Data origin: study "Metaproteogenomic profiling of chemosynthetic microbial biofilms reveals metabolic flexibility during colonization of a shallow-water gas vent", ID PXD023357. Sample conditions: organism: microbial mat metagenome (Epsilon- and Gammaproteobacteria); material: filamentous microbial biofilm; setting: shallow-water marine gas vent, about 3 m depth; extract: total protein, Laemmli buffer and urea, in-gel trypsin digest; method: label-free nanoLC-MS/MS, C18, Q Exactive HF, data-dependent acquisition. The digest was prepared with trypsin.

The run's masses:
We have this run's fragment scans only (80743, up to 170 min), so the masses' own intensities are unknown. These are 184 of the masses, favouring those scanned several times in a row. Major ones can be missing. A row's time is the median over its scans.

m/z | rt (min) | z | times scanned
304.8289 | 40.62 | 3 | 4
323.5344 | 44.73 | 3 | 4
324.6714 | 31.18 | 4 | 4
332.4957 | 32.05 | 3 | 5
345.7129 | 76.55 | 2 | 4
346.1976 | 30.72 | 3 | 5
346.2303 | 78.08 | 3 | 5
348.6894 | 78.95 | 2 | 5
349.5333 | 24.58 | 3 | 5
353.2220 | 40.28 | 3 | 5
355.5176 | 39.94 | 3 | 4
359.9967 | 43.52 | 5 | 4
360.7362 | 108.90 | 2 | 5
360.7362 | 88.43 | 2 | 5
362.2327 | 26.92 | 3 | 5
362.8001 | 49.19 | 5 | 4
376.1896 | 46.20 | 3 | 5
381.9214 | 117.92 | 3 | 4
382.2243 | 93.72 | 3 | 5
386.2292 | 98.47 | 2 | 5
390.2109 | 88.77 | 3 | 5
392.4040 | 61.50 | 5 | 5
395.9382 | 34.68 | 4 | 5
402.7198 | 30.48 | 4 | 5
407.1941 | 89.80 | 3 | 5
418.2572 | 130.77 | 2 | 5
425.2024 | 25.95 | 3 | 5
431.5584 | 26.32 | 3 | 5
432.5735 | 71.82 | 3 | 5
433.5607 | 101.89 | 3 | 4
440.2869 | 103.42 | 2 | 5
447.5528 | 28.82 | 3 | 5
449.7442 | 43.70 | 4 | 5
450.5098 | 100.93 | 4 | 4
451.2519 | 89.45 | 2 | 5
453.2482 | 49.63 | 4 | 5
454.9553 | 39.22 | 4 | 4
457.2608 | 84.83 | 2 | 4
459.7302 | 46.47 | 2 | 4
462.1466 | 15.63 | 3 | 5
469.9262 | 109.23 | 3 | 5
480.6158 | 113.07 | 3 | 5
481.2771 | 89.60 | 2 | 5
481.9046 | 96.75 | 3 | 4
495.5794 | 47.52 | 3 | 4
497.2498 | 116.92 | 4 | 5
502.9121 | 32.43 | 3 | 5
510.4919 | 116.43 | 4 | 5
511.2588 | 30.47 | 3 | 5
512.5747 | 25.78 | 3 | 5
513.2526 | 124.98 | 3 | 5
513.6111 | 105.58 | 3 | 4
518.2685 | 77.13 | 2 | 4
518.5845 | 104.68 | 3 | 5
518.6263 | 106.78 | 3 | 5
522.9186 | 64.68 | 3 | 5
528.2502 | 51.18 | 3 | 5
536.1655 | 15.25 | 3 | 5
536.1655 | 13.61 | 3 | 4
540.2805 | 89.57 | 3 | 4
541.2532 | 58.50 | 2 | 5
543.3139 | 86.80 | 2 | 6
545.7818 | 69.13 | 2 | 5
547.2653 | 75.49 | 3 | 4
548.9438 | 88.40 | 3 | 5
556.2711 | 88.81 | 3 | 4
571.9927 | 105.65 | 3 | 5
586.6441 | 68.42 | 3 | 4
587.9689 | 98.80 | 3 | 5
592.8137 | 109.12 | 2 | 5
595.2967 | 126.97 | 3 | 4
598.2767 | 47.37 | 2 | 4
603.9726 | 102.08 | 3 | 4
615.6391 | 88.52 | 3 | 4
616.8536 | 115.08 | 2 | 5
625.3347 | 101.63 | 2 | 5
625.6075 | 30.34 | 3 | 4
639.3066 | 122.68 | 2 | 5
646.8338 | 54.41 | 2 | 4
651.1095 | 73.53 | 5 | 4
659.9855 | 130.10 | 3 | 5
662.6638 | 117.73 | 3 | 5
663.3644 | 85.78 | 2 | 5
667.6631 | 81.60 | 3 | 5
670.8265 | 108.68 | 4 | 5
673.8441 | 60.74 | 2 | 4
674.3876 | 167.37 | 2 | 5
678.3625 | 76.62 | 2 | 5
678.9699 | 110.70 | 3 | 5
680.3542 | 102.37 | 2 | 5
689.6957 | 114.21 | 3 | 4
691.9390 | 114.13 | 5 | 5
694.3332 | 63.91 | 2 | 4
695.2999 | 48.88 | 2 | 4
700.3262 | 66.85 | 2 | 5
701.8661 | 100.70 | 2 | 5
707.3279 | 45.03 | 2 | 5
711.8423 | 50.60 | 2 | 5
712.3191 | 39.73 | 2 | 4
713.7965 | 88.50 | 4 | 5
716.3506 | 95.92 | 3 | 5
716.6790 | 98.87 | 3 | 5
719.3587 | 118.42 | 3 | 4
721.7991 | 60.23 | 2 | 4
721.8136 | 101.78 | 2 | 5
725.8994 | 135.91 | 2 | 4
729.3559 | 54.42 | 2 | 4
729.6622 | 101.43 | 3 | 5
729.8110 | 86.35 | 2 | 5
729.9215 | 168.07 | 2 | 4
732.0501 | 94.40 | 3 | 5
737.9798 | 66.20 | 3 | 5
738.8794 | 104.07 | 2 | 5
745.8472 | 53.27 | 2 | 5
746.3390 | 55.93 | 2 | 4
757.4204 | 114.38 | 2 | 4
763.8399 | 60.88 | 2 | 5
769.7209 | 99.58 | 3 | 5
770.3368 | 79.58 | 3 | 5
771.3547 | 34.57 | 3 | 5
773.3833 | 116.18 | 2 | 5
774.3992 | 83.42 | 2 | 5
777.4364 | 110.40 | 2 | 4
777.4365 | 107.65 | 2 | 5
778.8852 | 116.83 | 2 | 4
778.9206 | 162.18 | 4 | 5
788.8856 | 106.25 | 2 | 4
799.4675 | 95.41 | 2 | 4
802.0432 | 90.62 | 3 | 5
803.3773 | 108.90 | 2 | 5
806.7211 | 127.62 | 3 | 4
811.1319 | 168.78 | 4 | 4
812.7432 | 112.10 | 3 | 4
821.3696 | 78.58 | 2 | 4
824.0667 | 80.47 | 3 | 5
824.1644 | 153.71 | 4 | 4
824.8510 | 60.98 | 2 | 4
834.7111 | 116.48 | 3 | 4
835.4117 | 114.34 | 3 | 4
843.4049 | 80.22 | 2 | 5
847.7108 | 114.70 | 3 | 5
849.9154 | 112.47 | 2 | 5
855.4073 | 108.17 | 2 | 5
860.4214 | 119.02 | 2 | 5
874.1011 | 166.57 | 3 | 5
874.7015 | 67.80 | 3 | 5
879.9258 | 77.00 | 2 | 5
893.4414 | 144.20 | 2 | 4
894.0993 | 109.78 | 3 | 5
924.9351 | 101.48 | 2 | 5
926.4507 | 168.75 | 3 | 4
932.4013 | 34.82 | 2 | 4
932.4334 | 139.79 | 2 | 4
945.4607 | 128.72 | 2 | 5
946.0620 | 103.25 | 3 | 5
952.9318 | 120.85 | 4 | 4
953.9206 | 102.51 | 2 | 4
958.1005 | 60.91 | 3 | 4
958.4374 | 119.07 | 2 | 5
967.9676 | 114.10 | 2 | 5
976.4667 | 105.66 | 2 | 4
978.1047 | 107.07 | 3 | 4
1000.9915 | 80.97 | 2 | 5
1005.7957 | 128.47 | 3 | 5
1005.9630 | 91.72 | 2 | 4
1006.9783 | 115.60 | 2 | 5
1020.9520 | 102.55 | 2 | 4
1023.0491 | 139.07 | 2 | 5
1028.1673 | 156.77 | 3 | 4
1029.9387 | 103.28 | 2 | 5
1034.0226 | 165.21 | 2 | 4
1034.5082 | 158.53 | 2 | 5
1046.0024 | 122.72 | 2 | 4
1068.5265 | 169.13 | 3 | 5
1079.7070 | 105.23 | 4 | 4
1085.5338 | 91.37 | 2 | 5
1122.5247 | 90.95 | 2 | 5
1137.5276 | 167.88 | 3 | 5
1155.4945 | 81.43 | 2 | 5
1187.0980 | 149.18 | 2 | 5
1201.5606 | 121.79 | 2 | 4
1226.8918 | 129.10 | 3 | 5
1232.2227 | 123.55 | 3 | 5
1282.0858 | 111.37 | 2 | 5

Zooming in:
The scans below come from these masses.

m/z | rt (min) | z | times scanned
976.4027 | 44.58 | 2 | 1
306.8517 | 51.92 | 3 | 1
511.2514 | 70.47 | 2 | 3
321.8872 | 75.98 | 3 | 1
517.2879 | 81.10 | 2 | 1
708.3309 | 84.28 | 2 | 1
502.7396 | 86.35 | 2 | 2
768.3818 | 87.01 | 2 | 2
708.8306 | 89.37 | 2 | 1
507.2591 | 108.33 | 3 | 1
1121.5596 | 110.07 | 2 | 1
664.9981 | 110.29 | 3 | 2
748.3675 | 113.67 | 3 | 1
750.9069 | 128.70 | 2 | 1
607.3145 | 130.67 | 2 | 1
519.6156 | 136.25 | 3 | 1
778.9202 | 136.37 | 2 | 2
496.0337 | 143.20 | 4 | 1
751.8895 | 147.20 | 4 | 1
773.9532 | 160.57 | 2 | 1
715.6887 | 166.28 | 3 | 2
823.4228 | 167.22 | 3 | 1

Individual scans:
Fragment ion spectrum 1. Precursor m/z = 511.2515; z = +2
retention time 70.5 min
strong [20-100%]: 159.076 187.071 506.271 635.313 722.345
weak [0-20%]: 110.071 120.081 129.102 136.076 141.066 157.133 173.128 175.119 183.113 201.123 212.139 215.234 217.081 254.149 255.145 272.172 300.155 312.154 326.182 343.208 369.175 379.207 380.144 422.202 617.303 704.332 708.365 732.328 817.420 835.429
What each peak is: no ion series assigned
Candidates, best first: not identified

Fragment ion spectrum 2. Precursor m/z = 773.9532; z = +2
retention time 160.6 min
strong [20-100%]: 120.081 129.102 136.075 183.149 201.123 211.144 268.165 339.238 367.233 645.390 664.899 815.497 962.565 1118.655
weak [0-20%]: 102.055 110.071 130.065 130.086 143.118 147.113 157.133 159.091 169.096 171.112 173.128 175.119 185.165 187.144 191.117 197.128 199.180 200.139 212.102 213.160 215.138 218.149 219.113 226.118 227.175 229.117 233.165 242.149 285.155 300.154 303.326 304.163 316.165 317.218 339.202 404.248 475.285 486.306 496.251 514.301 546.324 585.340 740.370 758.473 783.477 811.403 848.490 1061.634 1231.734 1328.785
What each peak is: immonium F = 120.081; y1-H2O = 129.102; y1-NH3 = 130.086; int(IG-CO) = 143.118; y1 = 147.113; int(AP) = 169.096; int(IG) = 171.112; int(PI-CO) = 183.149; int(LV-CO) = 185.165; a2 = 191.117; y2-H2O = 200.139; y2-NH3 = 201.123; int(PI) = 211.144; int(LV) = 213.160; y2 = 218.149; b2 = 219.113; int(VAA) = 242.149; int(PIG) = 268.165; int(GVF) = 304.163; b3 = 316.165; y3 = 317.218; int(APIG) = 339.202; int(PIGV) = 367.233; y4 = 404.248; y5 = 475.285; int(PIGVF) = 514.301; y6 = 546.324; b6 = 585.340; y7 = 645.390; y14²⁺ = 664.899; y8 = 758.473; y9 = 815.497; y10 = 962.565; y11 = 1061.634; y12 = 1118.655; y13 = 1231.734; y14 = 1328.785
Candidates, best first: {"FAPIGVFGLVAASVAK": 0.99}

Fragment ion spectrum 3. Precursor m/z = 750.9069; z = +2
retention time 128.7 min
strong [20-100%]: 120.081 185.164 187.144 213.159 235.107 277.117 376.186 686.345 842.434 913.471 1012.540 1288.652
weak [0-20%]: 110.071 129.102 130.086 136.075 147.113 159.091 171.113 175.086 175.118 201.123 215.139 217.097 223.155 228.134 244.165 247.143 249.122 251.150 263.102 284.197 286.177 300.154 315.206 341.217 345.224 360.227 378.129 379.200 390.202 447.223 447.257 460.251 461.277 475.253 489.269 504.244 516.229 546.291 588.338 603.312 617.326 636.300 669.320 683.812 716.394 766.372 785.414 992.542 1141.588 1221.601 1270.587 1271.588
What each peak is: immonium F = 120.081; int(VA) = 171.113; y1 = 175.118; a2 = 185.164; b2 = 213.159; int(VAG) = 228.134; int(VF) = 247.143; int(FE-CO) = 249.122; int(FE) = 277.117; int(EVA) = 300.154; y3 = 345.224; b3 = 360.227; int(VFE) = 376.186; int(FEVA) = 447.223; y4 = 460.251; a4 = 461.277; int(VFEV) = 475.253; b4 = 489.269; b5 = 588.338; y6-NH3 = 669.320; y6 = 686.345; b7 = 716.394; y7 = 785.414; y8 = 842.434; y9 = 913.471; y10 = 1012.540; y11 = 1141.588; y12 = 1288.652
Candidates, best first: {"IVFEVAGVPEDVAR": 0.99}

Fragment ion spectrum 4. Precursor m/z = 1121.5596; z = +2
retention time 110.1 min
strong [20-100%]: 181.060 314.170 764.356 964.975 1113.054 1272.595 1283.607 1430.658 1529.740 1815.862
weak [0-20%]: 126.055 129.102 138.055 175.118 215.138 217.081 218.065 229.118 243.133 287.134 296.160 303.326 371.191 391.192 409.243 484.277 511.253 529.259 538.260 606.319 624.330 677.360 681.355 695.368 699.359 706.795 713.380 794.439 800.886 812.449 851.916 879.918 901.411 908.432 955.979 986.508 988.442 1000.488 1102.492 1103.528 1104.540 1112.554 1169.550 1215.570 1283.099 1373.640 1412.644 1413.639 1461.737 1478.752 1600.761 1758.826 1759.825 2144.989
What each peak is: y1 = 175.118; a2 = 215.138; int(SE) = 217.081; b2 = 243.133; y2-NH3 = 287.134; b3-H2O = 296.160; b3 = 314.170; y3 = 391.192; b4-H2O = 409.243; b5 = 484.277; y4 = 538.260; b7-H2O = 624.330; b8-H2O = 695.368; b8 = 713.380; y6 = 764.356; b9-H2O = 794.439; y15²⁺ = 800.886; b9 = 812.449; y17²⁺ = 879.918; y7 = 901.411; y18²⁺ = 908.432; y19-H2O²⁺ = 955.979; y19²⁺ = 964.975; y8 = 988.442; y20²⁺ = 1000.488; y9 = 1102.492; precursor-H2O²⁺ = 1112.554; precursor-NH3²⁺ = 1113.054; y10 = 1215.570; y11 = 1272.595; y12 = 1373.640; y13-H2O = 1412.644; y13-NH3 = 1413.639; y13 = 1430.658; b16-NH3 = 1461.737; b16 = 1478.752; y14 = 1529.740; y15 = 1600.761; y17 = 1758.826; y17 iso1 = 1759.825; y18 = 1815.862
Candidates, best first: {"EIAIGGTAVGTGLNSHPEFSER": 0.50, "EIAIGGTAVGTGINSHPEFSER": 0.50}

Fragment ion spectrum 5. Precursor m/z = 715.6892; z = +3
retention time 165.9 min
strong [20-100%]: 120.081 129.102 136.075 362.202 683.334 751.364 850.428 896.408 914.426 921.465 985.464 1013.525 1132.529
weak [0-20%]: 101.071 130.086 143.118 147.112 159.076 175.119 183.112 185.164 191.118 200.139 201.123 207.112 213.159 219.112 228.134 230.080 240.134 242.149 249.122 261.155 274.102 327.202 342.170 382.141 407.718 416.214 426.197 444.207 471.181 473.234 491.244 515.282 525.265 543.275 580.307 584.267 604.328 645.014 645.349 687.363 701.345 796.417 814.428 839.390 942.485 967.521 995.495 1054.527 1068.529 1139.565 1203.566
What each peak is: no ion series assigned
Candidates, best first: no reliable match

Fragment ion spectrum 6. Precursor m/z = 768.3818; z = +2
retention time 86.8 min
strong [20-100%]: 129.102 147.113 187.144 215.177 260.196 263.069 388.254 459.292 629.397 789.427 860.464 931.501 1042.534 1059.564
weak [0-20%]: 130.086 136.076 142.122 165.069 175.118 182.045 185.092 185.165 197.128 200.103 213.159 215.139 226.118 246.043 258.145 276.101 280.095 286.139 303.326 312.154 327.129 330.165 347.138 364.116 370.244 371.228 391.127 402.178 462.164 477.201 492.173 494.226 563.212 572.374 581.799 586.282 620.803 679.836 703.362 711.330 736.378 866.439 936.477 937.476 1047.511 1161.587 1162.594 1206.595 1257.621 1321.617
What each peak is: no ion series assigned
Candidates, best first: none found

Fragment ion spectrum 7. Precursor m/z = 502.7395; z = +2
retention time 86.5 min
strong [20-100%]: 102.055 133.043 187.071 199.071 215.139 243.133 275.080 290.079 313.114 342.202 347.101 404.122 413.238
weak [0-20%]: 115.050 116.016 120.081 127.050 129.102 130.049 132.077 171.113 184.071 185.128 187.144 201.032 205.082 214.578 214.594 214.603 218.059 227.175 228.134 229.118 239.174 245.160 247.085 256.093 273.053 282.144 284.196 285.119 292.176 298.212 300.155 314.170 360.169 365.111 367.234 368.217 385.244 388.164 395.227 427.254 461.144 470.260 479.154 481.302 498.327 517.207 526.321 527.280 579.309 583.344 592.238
What each peak is: immonium E = 102.055; int(GG) = 115.050; immonium C(cam) = 133.043; int(VA) = 171.113; int(AL) = 185.128; y2-H2O = 187.071; y2 = 205.082; a2 = 215.139; int(GC[+57.0215]) = 218.059; int(LGG) = 228.134; int(EV) = 229.118; b2 = 243.133; int(GGC[+57.0215]) = 275.080; int(EVA-H2O) = 282.144; int(VAL) = 284.196; int(C[+57.0215]E) = 290.079; int(EVA) = 300.155; b3 = 342.202; y3-H2O = 347.101; y3 = 365.111; a4 = 385.244; int(LGGC[+57.0215]) = 388.164; b4-H2O = 395.227; y4-H2O = 404.122; b4 = 413.238; y5-H2O = 461.144; y5 = 479.154; a5 = 498.327; b5 = 526.321; b6 = 583.344; y6 = 592.238
Candidates, best first: {"LEVALGGC[+57.0215]EG": 0.99}

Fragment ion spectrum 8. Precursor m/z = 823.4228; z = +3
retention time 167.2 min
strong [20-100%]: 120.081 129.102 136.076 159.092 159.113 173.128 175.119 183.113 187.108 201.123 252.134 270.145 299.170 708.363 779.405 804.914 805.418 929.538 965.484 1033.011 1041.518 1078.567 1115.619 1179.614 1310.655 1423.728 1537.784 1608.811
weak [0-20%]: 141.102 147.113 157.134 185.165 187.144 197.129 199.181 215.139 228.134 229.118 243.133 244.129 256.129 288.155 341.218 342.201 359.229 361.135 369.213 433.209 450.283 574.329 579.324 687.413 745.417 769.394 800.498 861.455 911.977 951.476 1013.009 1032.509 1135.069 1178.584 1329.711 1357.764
What each peak is: immonium F = 120.081; immonium W = 159.092; int(SV-CO) = 159.113; a2 = 173.128; y1 = 175.119; b2-H2O = 183.113; int(SV) = 187.108; int(TL-CO) = 187.144; int(TL-H2O) = 197.129; b2 = 201.123; int(TL) = 215.139; int(NL) = 228.134; int(SVG) = 244.129; b3-H2O = 270.145; b3 = 288.155; int(LAN) = 299.170; int(GSDT) = 361.135; b4-H2O = 369.213; y3 = 450.283; y4 = 579.324; y5 = 708.363; y12²⁺ = 769.394; y6 = 779.405; y13²⁺ = 804.914; y13²⁺ iso1 = 805.418; y14²⁺ = 861.455; y15²⁺ = 911.977; y7 = 965.484; y17²⁺ = 1013.009; y18-H2O²⁺ = 1032.509; y18-NH3²⁺ = 1033.011; y18²⁺ = 1041.518; y8 = 1078.567; y9 = 1179.614; y10 = 1310.655; y11 = 1423.728; y12 = 1537.784; y13 = 1608.811
Candidates, best first: {"LSSVGSDTLANLMTLWAEEFKR": 0.99}

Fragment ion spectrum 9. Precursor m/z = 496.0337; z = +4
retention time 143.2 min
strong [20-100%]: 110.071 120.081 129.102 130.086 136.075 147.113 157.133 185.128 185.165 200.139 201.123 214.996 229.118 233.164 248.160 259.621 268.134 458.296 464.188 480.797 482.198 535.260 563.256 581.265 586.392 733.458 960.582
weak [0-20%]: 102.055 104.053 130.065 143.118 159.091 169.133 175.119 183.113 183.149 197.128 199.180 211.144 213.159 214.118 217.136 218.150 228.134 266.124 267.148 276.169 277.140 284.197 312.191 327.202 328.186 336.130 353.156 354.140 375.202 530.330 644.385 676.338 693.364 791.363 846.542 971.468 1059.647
What each peak is: no ion series assigned
Candidates, best first: none found

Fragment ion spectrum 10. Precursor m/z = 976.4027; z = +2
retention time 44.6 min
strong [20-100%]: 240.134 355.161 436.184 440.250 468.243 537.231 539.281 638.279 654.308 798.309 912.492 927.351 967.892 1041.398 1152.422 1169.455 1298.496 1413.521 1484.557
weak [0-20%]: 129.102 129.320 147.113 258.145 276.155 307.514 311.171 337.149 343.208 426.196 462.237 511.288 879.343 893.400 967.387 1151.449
What each peak is: y1-H2O = 129.102; y1 = 147.113; b2 = 240.134; y2-H2O = 258.145; y2 = 276.155; b3-H2O = 337.149; b3 = 355.161; y3 = 436.184; a4 = 440.250; b4 = 468.243; a5 = 511.288; y4 = 537.231; b5 = 539.281; y5 = 638.279; y6 = 798.309; b8-H2O = 893.400; y7 = 927.351; precursor-H2O²⁺ = 967.387; precursor-NH3²⁺ = 967.892; y8 = 1041.398; y11 = 1413.521; y12 = 1484.557
Candidates, best first: {"[-17.0265]-QKDLAEENNEC[+57.0215]TTC[+57.0215]EK": 0.99}

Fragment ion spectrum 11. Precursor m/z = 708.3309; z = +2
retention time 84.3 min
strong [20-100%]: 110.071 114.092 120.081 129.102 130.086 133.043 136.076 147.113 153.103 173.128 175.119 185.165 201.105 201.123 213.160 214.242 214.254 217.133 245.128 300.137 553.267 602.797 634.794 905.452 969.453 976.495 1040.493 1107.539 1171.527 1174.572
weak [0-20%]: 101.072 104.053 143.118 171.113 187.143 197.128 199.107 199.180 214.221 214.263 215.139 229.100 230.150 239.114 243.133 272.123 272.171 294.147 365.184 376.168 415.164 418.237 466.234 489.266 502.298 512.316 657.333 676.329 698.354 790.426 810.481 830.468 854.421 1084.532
What each peak is: immonium M = 104.053; immonium F = 120.081; y1-H2O = 129.102; y1-NH3 = 130.086; y1 = 147.113; a2 = 217.133; y2-CH4SO = 230.150; b2 = 245.128; y2 = 294.147; int(PMA) = 300.137; y3 = 365.184; b3 = 376.168; int(PMAD) = 415.164; y4 = 466.234; y5-CH4SO = 489.266; y5 = 553.267; y12-CH4SO²⁺ = 602.797; y12²⁺ = 634.794; precursor-CH4SO²⁺ = 676.329; y8-CH4SO = 790.426; y8 = 854.421; y9-CH4SO = 905.452; y9 = 969.453; y10-CH4SO = 976.495; y10 = 1040.493; y11-CH4SO = 1107.539; y11 = 1171.527
Candidates, best first: {"FPMADSTLSTAM[+15.9949]K": 0.99}

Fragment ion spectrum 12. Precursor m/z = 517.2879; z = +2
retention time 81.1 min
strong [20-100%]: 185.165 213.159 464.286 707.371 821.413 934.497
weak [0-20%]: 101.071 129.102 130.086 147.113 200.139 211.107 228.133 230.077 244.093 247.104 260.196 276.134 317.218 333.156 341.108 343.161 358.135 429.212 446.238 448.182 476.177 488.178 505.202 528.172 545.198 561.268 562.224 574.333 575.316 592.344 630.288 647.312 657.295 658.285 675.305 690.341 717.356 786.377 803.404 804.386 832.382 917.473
What each peak is: no ion series assigned
Candidates, best first: no reliable match

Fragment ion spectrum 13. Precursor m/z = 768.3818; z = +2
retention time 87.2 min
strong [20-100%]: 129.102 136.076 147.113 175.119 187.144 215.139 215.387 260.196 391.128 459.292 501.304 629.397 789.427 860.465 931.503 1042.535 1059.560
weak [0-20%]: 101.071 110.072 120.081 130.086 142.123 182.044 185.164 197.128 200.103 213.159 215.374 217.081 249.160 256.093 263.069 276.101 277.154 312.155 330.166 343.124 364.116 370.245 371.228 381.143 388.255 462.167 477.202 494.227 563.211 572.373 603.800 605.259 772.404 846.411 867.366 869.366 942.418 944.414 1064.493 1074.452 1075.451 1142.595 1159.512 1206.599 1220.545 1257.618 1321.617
What each peak is: no ion series assigned
Candidates, best first: no peptide assigned

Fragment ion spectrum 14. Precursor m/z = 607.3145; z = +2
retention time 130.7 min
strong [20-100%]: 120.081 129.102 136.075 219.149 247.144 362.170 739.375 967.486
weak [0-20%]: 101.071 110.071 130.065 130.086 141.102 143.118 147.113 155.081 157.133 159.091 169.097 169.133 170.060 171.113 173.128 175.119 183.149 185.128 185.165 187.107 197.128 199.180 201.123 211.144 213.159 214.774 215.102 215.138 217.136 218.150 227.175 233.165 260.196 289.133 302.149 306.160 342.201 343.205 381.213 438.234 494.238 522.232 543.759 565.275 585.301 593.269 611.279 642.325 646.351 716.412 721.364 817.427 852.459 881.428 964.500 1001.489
What each peak is: immonium F = 120.081; y1-H2O = 129.102; y1-NH3 = 130.086; immonium Y = 136.075; y1 = 147.113; int(PG) = 155.081; int(LP-CO) = 183.149; int(VD-CO) = 187.107; y2-NH3 = 201.123; int(LP) = 211.144; int(VD) = 215.102; y2 = 218.150; a2 = 219.149; b2 = 247.144; int(PGF) = 302.149; b3 = 362.170; y3 = 381.213; y4 = 438.234; int(PGFGY) = 522.232; y5 = 585.301; int(PGFGYA) = 593.269; y6 = 642.325; y7 = 739.375; y8 = 852.459; y9 = 967.486
Candidates, best first: {"FVDLPGFGYAK": 0.99}

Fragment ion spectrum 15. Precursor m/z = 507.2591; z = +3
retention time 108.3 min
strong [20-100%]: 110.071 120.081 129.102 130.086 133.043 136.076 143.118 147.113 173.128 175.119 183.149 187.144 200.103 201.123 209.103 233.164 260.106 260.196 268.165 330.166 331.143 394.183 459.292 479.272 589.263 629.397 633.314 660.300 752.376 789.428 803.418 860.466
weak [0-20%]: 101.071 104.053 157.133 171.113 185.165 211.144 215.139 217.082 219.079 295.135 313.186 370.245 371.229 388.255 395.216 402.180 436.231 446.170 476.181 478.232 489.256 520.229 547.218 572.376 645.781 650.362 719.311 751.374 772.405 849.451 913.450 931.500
What each peak is: no ion series assigned
Candidates, best first: unassigned

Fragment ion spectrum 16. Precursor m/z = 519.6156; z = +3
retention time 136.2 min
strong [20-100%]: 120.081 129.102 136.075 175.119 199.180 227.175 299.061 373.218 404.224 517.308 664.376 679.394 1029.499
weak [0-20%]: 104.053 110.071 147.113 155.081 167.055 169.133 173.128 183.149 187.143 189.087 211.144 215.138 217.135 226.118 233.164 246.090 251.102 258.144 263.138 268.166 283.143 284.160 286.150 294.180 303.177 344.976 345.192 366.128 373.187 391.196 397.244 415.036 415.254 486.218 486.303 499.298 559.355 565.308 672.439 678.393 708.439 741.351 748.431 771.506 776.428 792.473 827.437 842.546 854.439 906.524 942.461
What each peak is: immonium F = 120.081; immonium Y = 136.075; y1 = 175.119; int(TI-CO) = 187.143; int(ST) = 189.087; a2 = 199.180; int(TI) = 215.138; b2 = 227.175; y2-NH3 = 286.150; y2 = 303.177; int(SDY) = 366.128; b4-H2O = 397.244; y3 = 404.224; b4 = 415.254; y4-H2O = 499.298; y4 = 517.308; y5 = 664.376; y6 = 827.437; y7 = 942.461; y8 = 1029.499
Candidates, best first: {"IISTISDYFLTQR": 0.99}

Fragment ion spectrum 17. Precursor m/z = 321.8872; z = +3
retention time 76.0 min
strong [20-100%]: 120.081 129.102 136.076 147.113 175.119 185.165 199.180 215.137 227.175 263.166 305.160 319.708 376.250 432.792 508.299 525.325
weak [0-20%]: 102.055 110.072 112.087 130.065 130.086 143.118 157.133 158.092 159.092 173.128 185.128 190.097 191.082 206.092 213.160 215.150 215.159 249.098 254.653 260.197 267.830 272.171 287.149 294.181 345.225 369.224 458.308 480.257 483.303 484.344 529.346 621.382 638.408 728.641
What each peak is: immonium R-NH3 = 112.087; y1-NH3 = 158.092; y1 = 175.119; a2 = 185.165; int(IL-CO) = 199.180; b2 = 213.160; int(IL) = 227.175; y4-NH3²⁺ = 254.653; y4²⁺ = 263.166; y2 = 272.171; y5²⁺ = 319.708; y6²⁺ = 376.250; y7²⁺ = 432.792; y4-NH3 = 508.299; y4 = 525.325; y5-NH3 = 621.382; y5 = 638.408
Candidates, best first: {"VILLPRPR": 0.98}

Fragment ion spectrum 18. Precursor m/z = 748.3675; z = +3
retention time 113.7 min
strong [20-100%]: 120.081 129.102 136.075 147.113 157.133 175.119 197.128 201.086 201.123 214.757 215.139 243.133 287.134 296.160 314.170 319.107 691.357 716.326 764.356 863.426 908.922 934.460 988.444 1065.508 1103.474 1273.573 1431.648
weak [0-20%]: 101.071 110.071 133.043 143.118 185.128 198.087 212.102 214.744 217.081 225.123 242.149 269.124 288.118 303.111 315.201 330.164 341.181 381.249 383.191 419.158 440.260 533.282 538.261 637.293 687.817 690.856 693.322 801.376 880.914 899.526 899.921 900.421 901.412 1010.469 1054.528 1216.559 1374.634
What each peak is: immonium H = 110.071; immonium F = 120.081; int(IA-CO) = 157.133; y1 = 175.119; int(IA) = 185.128; a2 = 215.139; int(SE) = 217.081; b2-H2O = 225.123; int(AIG) = 242.149; b2 = 243.133; y2-NH3 = 287.134; b3-H2O = 296.160; b3 = 314.170; y4 = 538.261; y11²⁺ = 637.293; y12²⁺ = 687.817; y13²⁺ = 716.326; y6 = 764.356; y15²⁺ = 801.376; y18-H2O²⁺ = 899.921; y18-H2O²⁺ iso1 = 900.421; y7 = 901.412; y18²⁺ = 908.922; y8 = 988.444; y9 = 1103.474; y10 = 1216.559; y11 = 1273.573; y12 = 1374.634; y13 = 1431.648
Candidates, best first: {"EIAIGGTAVGTGLN[+0.9840]SHPEFSER": 0.70, "EIAIGGTAVGTGIN[+0.9840]SHPEFSER": 0.25}

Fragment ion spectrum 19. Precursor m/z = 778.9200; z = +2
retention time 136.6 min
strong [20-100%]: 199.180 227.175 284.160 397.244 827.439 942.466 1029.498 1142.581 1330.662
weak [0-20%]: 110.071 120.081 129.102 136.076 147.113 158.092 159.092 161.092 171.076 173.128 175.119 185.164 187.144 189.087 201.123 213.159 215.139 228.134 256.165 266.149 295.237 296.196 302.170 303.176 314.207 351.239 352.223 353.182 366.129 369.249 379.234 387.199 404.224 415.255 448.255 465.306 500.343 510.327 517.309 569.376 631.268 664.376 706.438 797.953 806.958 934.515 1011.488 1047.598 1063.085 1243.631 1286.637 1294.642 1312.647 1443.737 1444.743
The same neutral mass as scan 16, in a different charge state and at about the same time. Shared peaks include scan 16's y1, y2, y3, y4, y5, y6, y7 and y8.
What each peak is: immonium F = 120.081; immonium Y = 136.076; y1-NH3 = 158.092; int(ST-CO) = 161.092; int(ST-H2O) = 171.076; int(IS-CO) = 173.128; y1 = 175.119; int(TI-CO) = 187.144; int(ST) = 189.087; a2 = 199.180; int(IS) = 201.123; int(TI) = 215.139; b2 = 227.175; int(IST-H2O) = 284.160; b3-H2O = 296.196; int(IST) = 302.170; y2 = 303.176; b3 = 314.207; int(SDY) = 366.129; y3-NH3 = 387.199; b4-H2O = 397.244; y3 = 404.224; b4 = 415.255; b5-H2O = 510.327; y4 = 517.309; y5 = 664.376; y6 = 827.439; y7 = 942.466; y8-H2O = 1011.488; y8 = 1029.498; y9 = 1142.581; y10 = 1243.631; y11-H2O = 1312.647; y11 = 1330.662; y12 = 1443.737; y12 iso1 = 1444.743
Candidates, best first: {"IISTISDYFLTQR": 0.99}

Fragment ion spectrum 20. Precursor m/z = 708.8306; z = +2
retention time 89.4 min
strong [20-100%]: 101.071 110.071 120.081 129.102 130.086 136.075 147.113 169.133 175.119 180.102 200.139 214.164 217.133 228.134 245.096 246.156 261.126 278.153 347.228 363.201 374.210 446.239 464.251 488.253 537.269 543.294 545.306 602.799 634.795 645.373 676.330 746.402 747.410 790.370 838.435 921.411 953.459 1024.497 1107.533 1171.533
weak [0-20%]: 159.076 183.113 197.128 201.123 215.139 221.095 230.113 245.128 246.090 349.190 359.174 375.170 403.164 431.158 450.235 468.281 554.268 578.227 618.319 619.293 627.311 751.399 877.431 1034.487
What each peak is: immonium F = 120.081; y1-H2O = 129.102; y1-NH3 = 130.086; y1 = 147.113; a2 = 217.133; b2 = 245.128; y2-NH3 = 261.126; y2 = 278.153; y3 = 349.190; int(PM[+15.9949]AD) = 431.158; y4 = 450.235; y5 = 537.269; b5 = 578.227; y12-CH4SO²⁺ = 602.799; y12²⁺ = 634.795; precursor-CH4SO²⁺ = 676.330; y7 = 751.399; y8 = 838.435; y9 = 953.459; y10 = 1024.497; y11-CH4SO = 1107.533; y11 = 1171.533
Candidates, best first: {"FPM[+15.9949]ADSTLSTAMK as its M+1 isotope": 0.99}

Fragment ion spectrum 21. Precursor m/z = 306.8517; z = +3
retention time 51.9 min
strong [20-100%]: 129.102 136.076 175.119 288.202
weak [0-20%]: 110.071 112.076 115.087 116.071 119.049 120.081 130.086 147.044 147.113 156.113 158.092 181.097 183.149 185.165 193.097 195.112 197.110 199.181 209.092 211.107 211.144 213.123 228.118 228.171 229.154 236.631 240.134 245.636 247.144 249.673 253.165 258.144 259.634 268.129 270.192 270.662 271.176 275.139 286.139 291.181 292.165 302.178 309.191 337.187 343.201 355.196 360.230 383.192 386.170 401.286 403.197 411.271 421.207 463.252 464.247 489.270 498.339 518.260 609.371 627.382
What each peak is: immonium Y = 136.076; y1-NH3 = 158.092; y1 = 175.119; int(PL-CO) = 183.149; b3²⁺ = 211.107; int(PL) = 211.144; int(KE-H2O) = 240.134; y4²⁺ = 249.673; int(KE) = 258.144; b4²⁺ = 259.634; y2-H2O = 270.192; y2-NH3 = 271.176; b2-NH3 = 275.139; y2 = 288.202; b2 = 292.165; int(KEP-H2O) = 337.187; int(KEP) = 355.196; y3 = 401.286; b3-H2O = 403.197; b3 = 421.207; y4 = 498.339; b4 = 518.260; y5-H2O = 609.371; y5 = 627.382
Candidates, best first: {"YKEPLLR": 0.99}

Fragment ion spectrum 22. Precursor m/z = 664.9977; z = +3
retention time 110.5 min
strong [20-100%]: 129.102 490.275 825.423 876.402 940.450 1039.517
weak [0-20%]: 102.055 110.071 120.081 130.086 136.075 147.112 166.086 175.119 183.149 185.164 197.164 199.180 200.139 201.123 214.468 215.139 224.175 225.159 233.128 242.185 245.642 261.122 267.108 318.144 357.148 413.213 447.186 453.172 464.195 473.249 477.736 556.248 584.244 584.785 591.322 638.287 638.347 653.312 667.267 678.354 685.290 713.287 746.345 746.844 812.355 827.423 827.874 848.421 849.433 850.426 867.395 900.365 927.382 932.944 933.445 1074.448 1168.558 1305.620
What each peak is: immonium E = 102.055; immonium H = 110.071; immonium F = 120.081; immonium Y = 136.075; y1 = 175.119; b2-H2O = 224.175; b2-NH3 = 225.159; int(PY-CO) = 233.128; b2 = 242.185; y4²⁺ = 245.642; int(PY) = 261.122; int(EH) = 267.108; int(PYG) = 318.144; b7²⁺ = 413.213; int(PYGE) = 447.186; int(GEHE) = 453.172; y4-NH3 = 473.249; b8²⁺ = 477.736; y4 = 490.275; int(PYGEH) = 584.244; b10²⁺ = 584.785; y5 = 591.322; y11²⁺ = 653.312; y6 = 678.354; int(PYGEHE) = 713.287; y13²⁺ = 746.345; y13²⁺ iso1 = 746.844; b7 = 825.423; y14²⁺ = 827.874; y15-H2O²⁺ = 867.395; y15²⁺ = 876.402; y16²⁺ = 932.944; y16²⁺ iso1 = 933.445; y8 = 940.450; y9 = 1039.517; b10 = 1168.558; y11 = 1305.620
Candidates, best first: {"KLPYGEHEVDFSTPFAR": 0.99}

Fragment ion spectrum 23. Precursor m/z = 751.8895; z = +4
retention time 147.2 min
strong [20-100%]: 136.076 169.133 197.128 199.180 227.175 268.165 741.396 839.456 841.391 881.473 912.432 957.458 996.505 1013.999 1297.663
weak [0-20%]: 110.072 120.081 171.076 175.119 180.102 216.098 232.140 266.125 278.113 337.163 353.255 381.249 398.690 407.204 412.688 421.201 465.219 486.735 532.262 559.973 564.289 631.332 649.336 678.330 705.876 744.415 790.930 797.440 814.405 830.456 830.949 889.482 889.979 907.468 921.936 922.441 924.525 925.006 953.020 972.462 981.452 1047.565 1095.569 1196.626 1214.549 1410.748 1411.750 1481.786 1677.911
What each peak is: immonium H = 110.072; immonium Y = 136.076; int(PV-CO) = 169.133; y1 = 175.119; int(PV) = 197.128; int(TGG) = 216.098; y2 = 232.140; int(QH) = 266.125; int(GLP) = 268.165; int(NY) = 278.113; b3 = 337.163; int(LPVA) = 381.249; b7-NH3²⁺ = 412.688; b7²⁺ = 421.201; b4 = 465.219; y4 = 532.262; y15³⁺ = 559.973; b5 = 564.289; y5 = 631.332; y11²⁺ = 649.336; b6 = 678.330; y12²⁺ = 705.876; y13²⁺ = 741.396; y6 = 744.415; y14²⁺ = 790.930; y15-H2O²⁺ = 830.456; y15-NH3²⁺ = 830.949; y15²⁺ = 839.456; b7 = 841.391; y7 = 881.473; b8 = 912.432; y18²⁺ = 953.020; b9-H2O = 981.452; y8 = 996.505; y9 = 1095.569; y10 = 1196.626; b12 = 1214.549; y11 = 1297.663; y12 = 1410.748; y12 iso1 = 1411.750; y13 = 1481.786; y15 = 1677.911
Candidates, best first: {"AQHQVNYASTGGLPVALTTVDHLVNWGR": 0.99}

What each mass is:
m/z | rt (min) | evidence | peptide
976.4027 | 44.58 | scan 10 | [-17.0265]-QKDLAEENNEC[+57.0215]TTC[+57.0215]EK
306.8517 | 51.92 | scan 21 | YKEPLLR
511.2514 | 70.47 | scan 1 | unlabelled
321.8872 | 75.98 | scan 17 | VILLPRPR
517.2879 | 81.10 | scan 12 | unlabelled
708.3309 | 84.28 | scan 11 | FPMADSTLSTAM[+15.9949]K
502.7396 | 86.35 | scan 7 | LEVALGGC[+57.0215]EG
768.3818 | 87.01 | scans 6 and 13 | unlabelled
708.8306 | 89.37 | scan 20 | FPM[+15.9949]ADSTLSTAMK as its M+1 isotope
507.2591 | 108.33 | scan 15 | unlabelled
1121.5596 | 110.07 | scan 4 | EIAIGGTAVGTGLNSHPEFSER (I or L uncertain)
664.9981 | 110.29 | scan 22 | KLPYGEHEVDFSTPFAR
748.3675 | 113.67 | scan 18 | EIAIGGTAVGTGLN[+0.9840]SHPEFSER (I or L uncertain)
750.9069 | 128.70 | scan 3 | IVFEVAGVPEDVAR
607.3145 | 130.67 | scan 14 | FVDLPGFGYAK
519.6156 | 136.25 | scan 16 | IISTISDYFLTQR
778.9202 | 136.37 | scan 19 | IISTISDYFLTQR
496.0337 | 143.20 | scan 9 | unlabelled
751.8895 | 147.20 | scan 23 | AQHQVNYASTGGLPVALTTVDHLVNWGR
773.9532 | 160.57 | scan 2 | FAPIGVFGLVAASVAK
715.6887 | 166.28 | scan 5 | unlabelled
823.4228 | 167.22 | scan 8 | LSSVGSDTLANLMTLWAEEFKR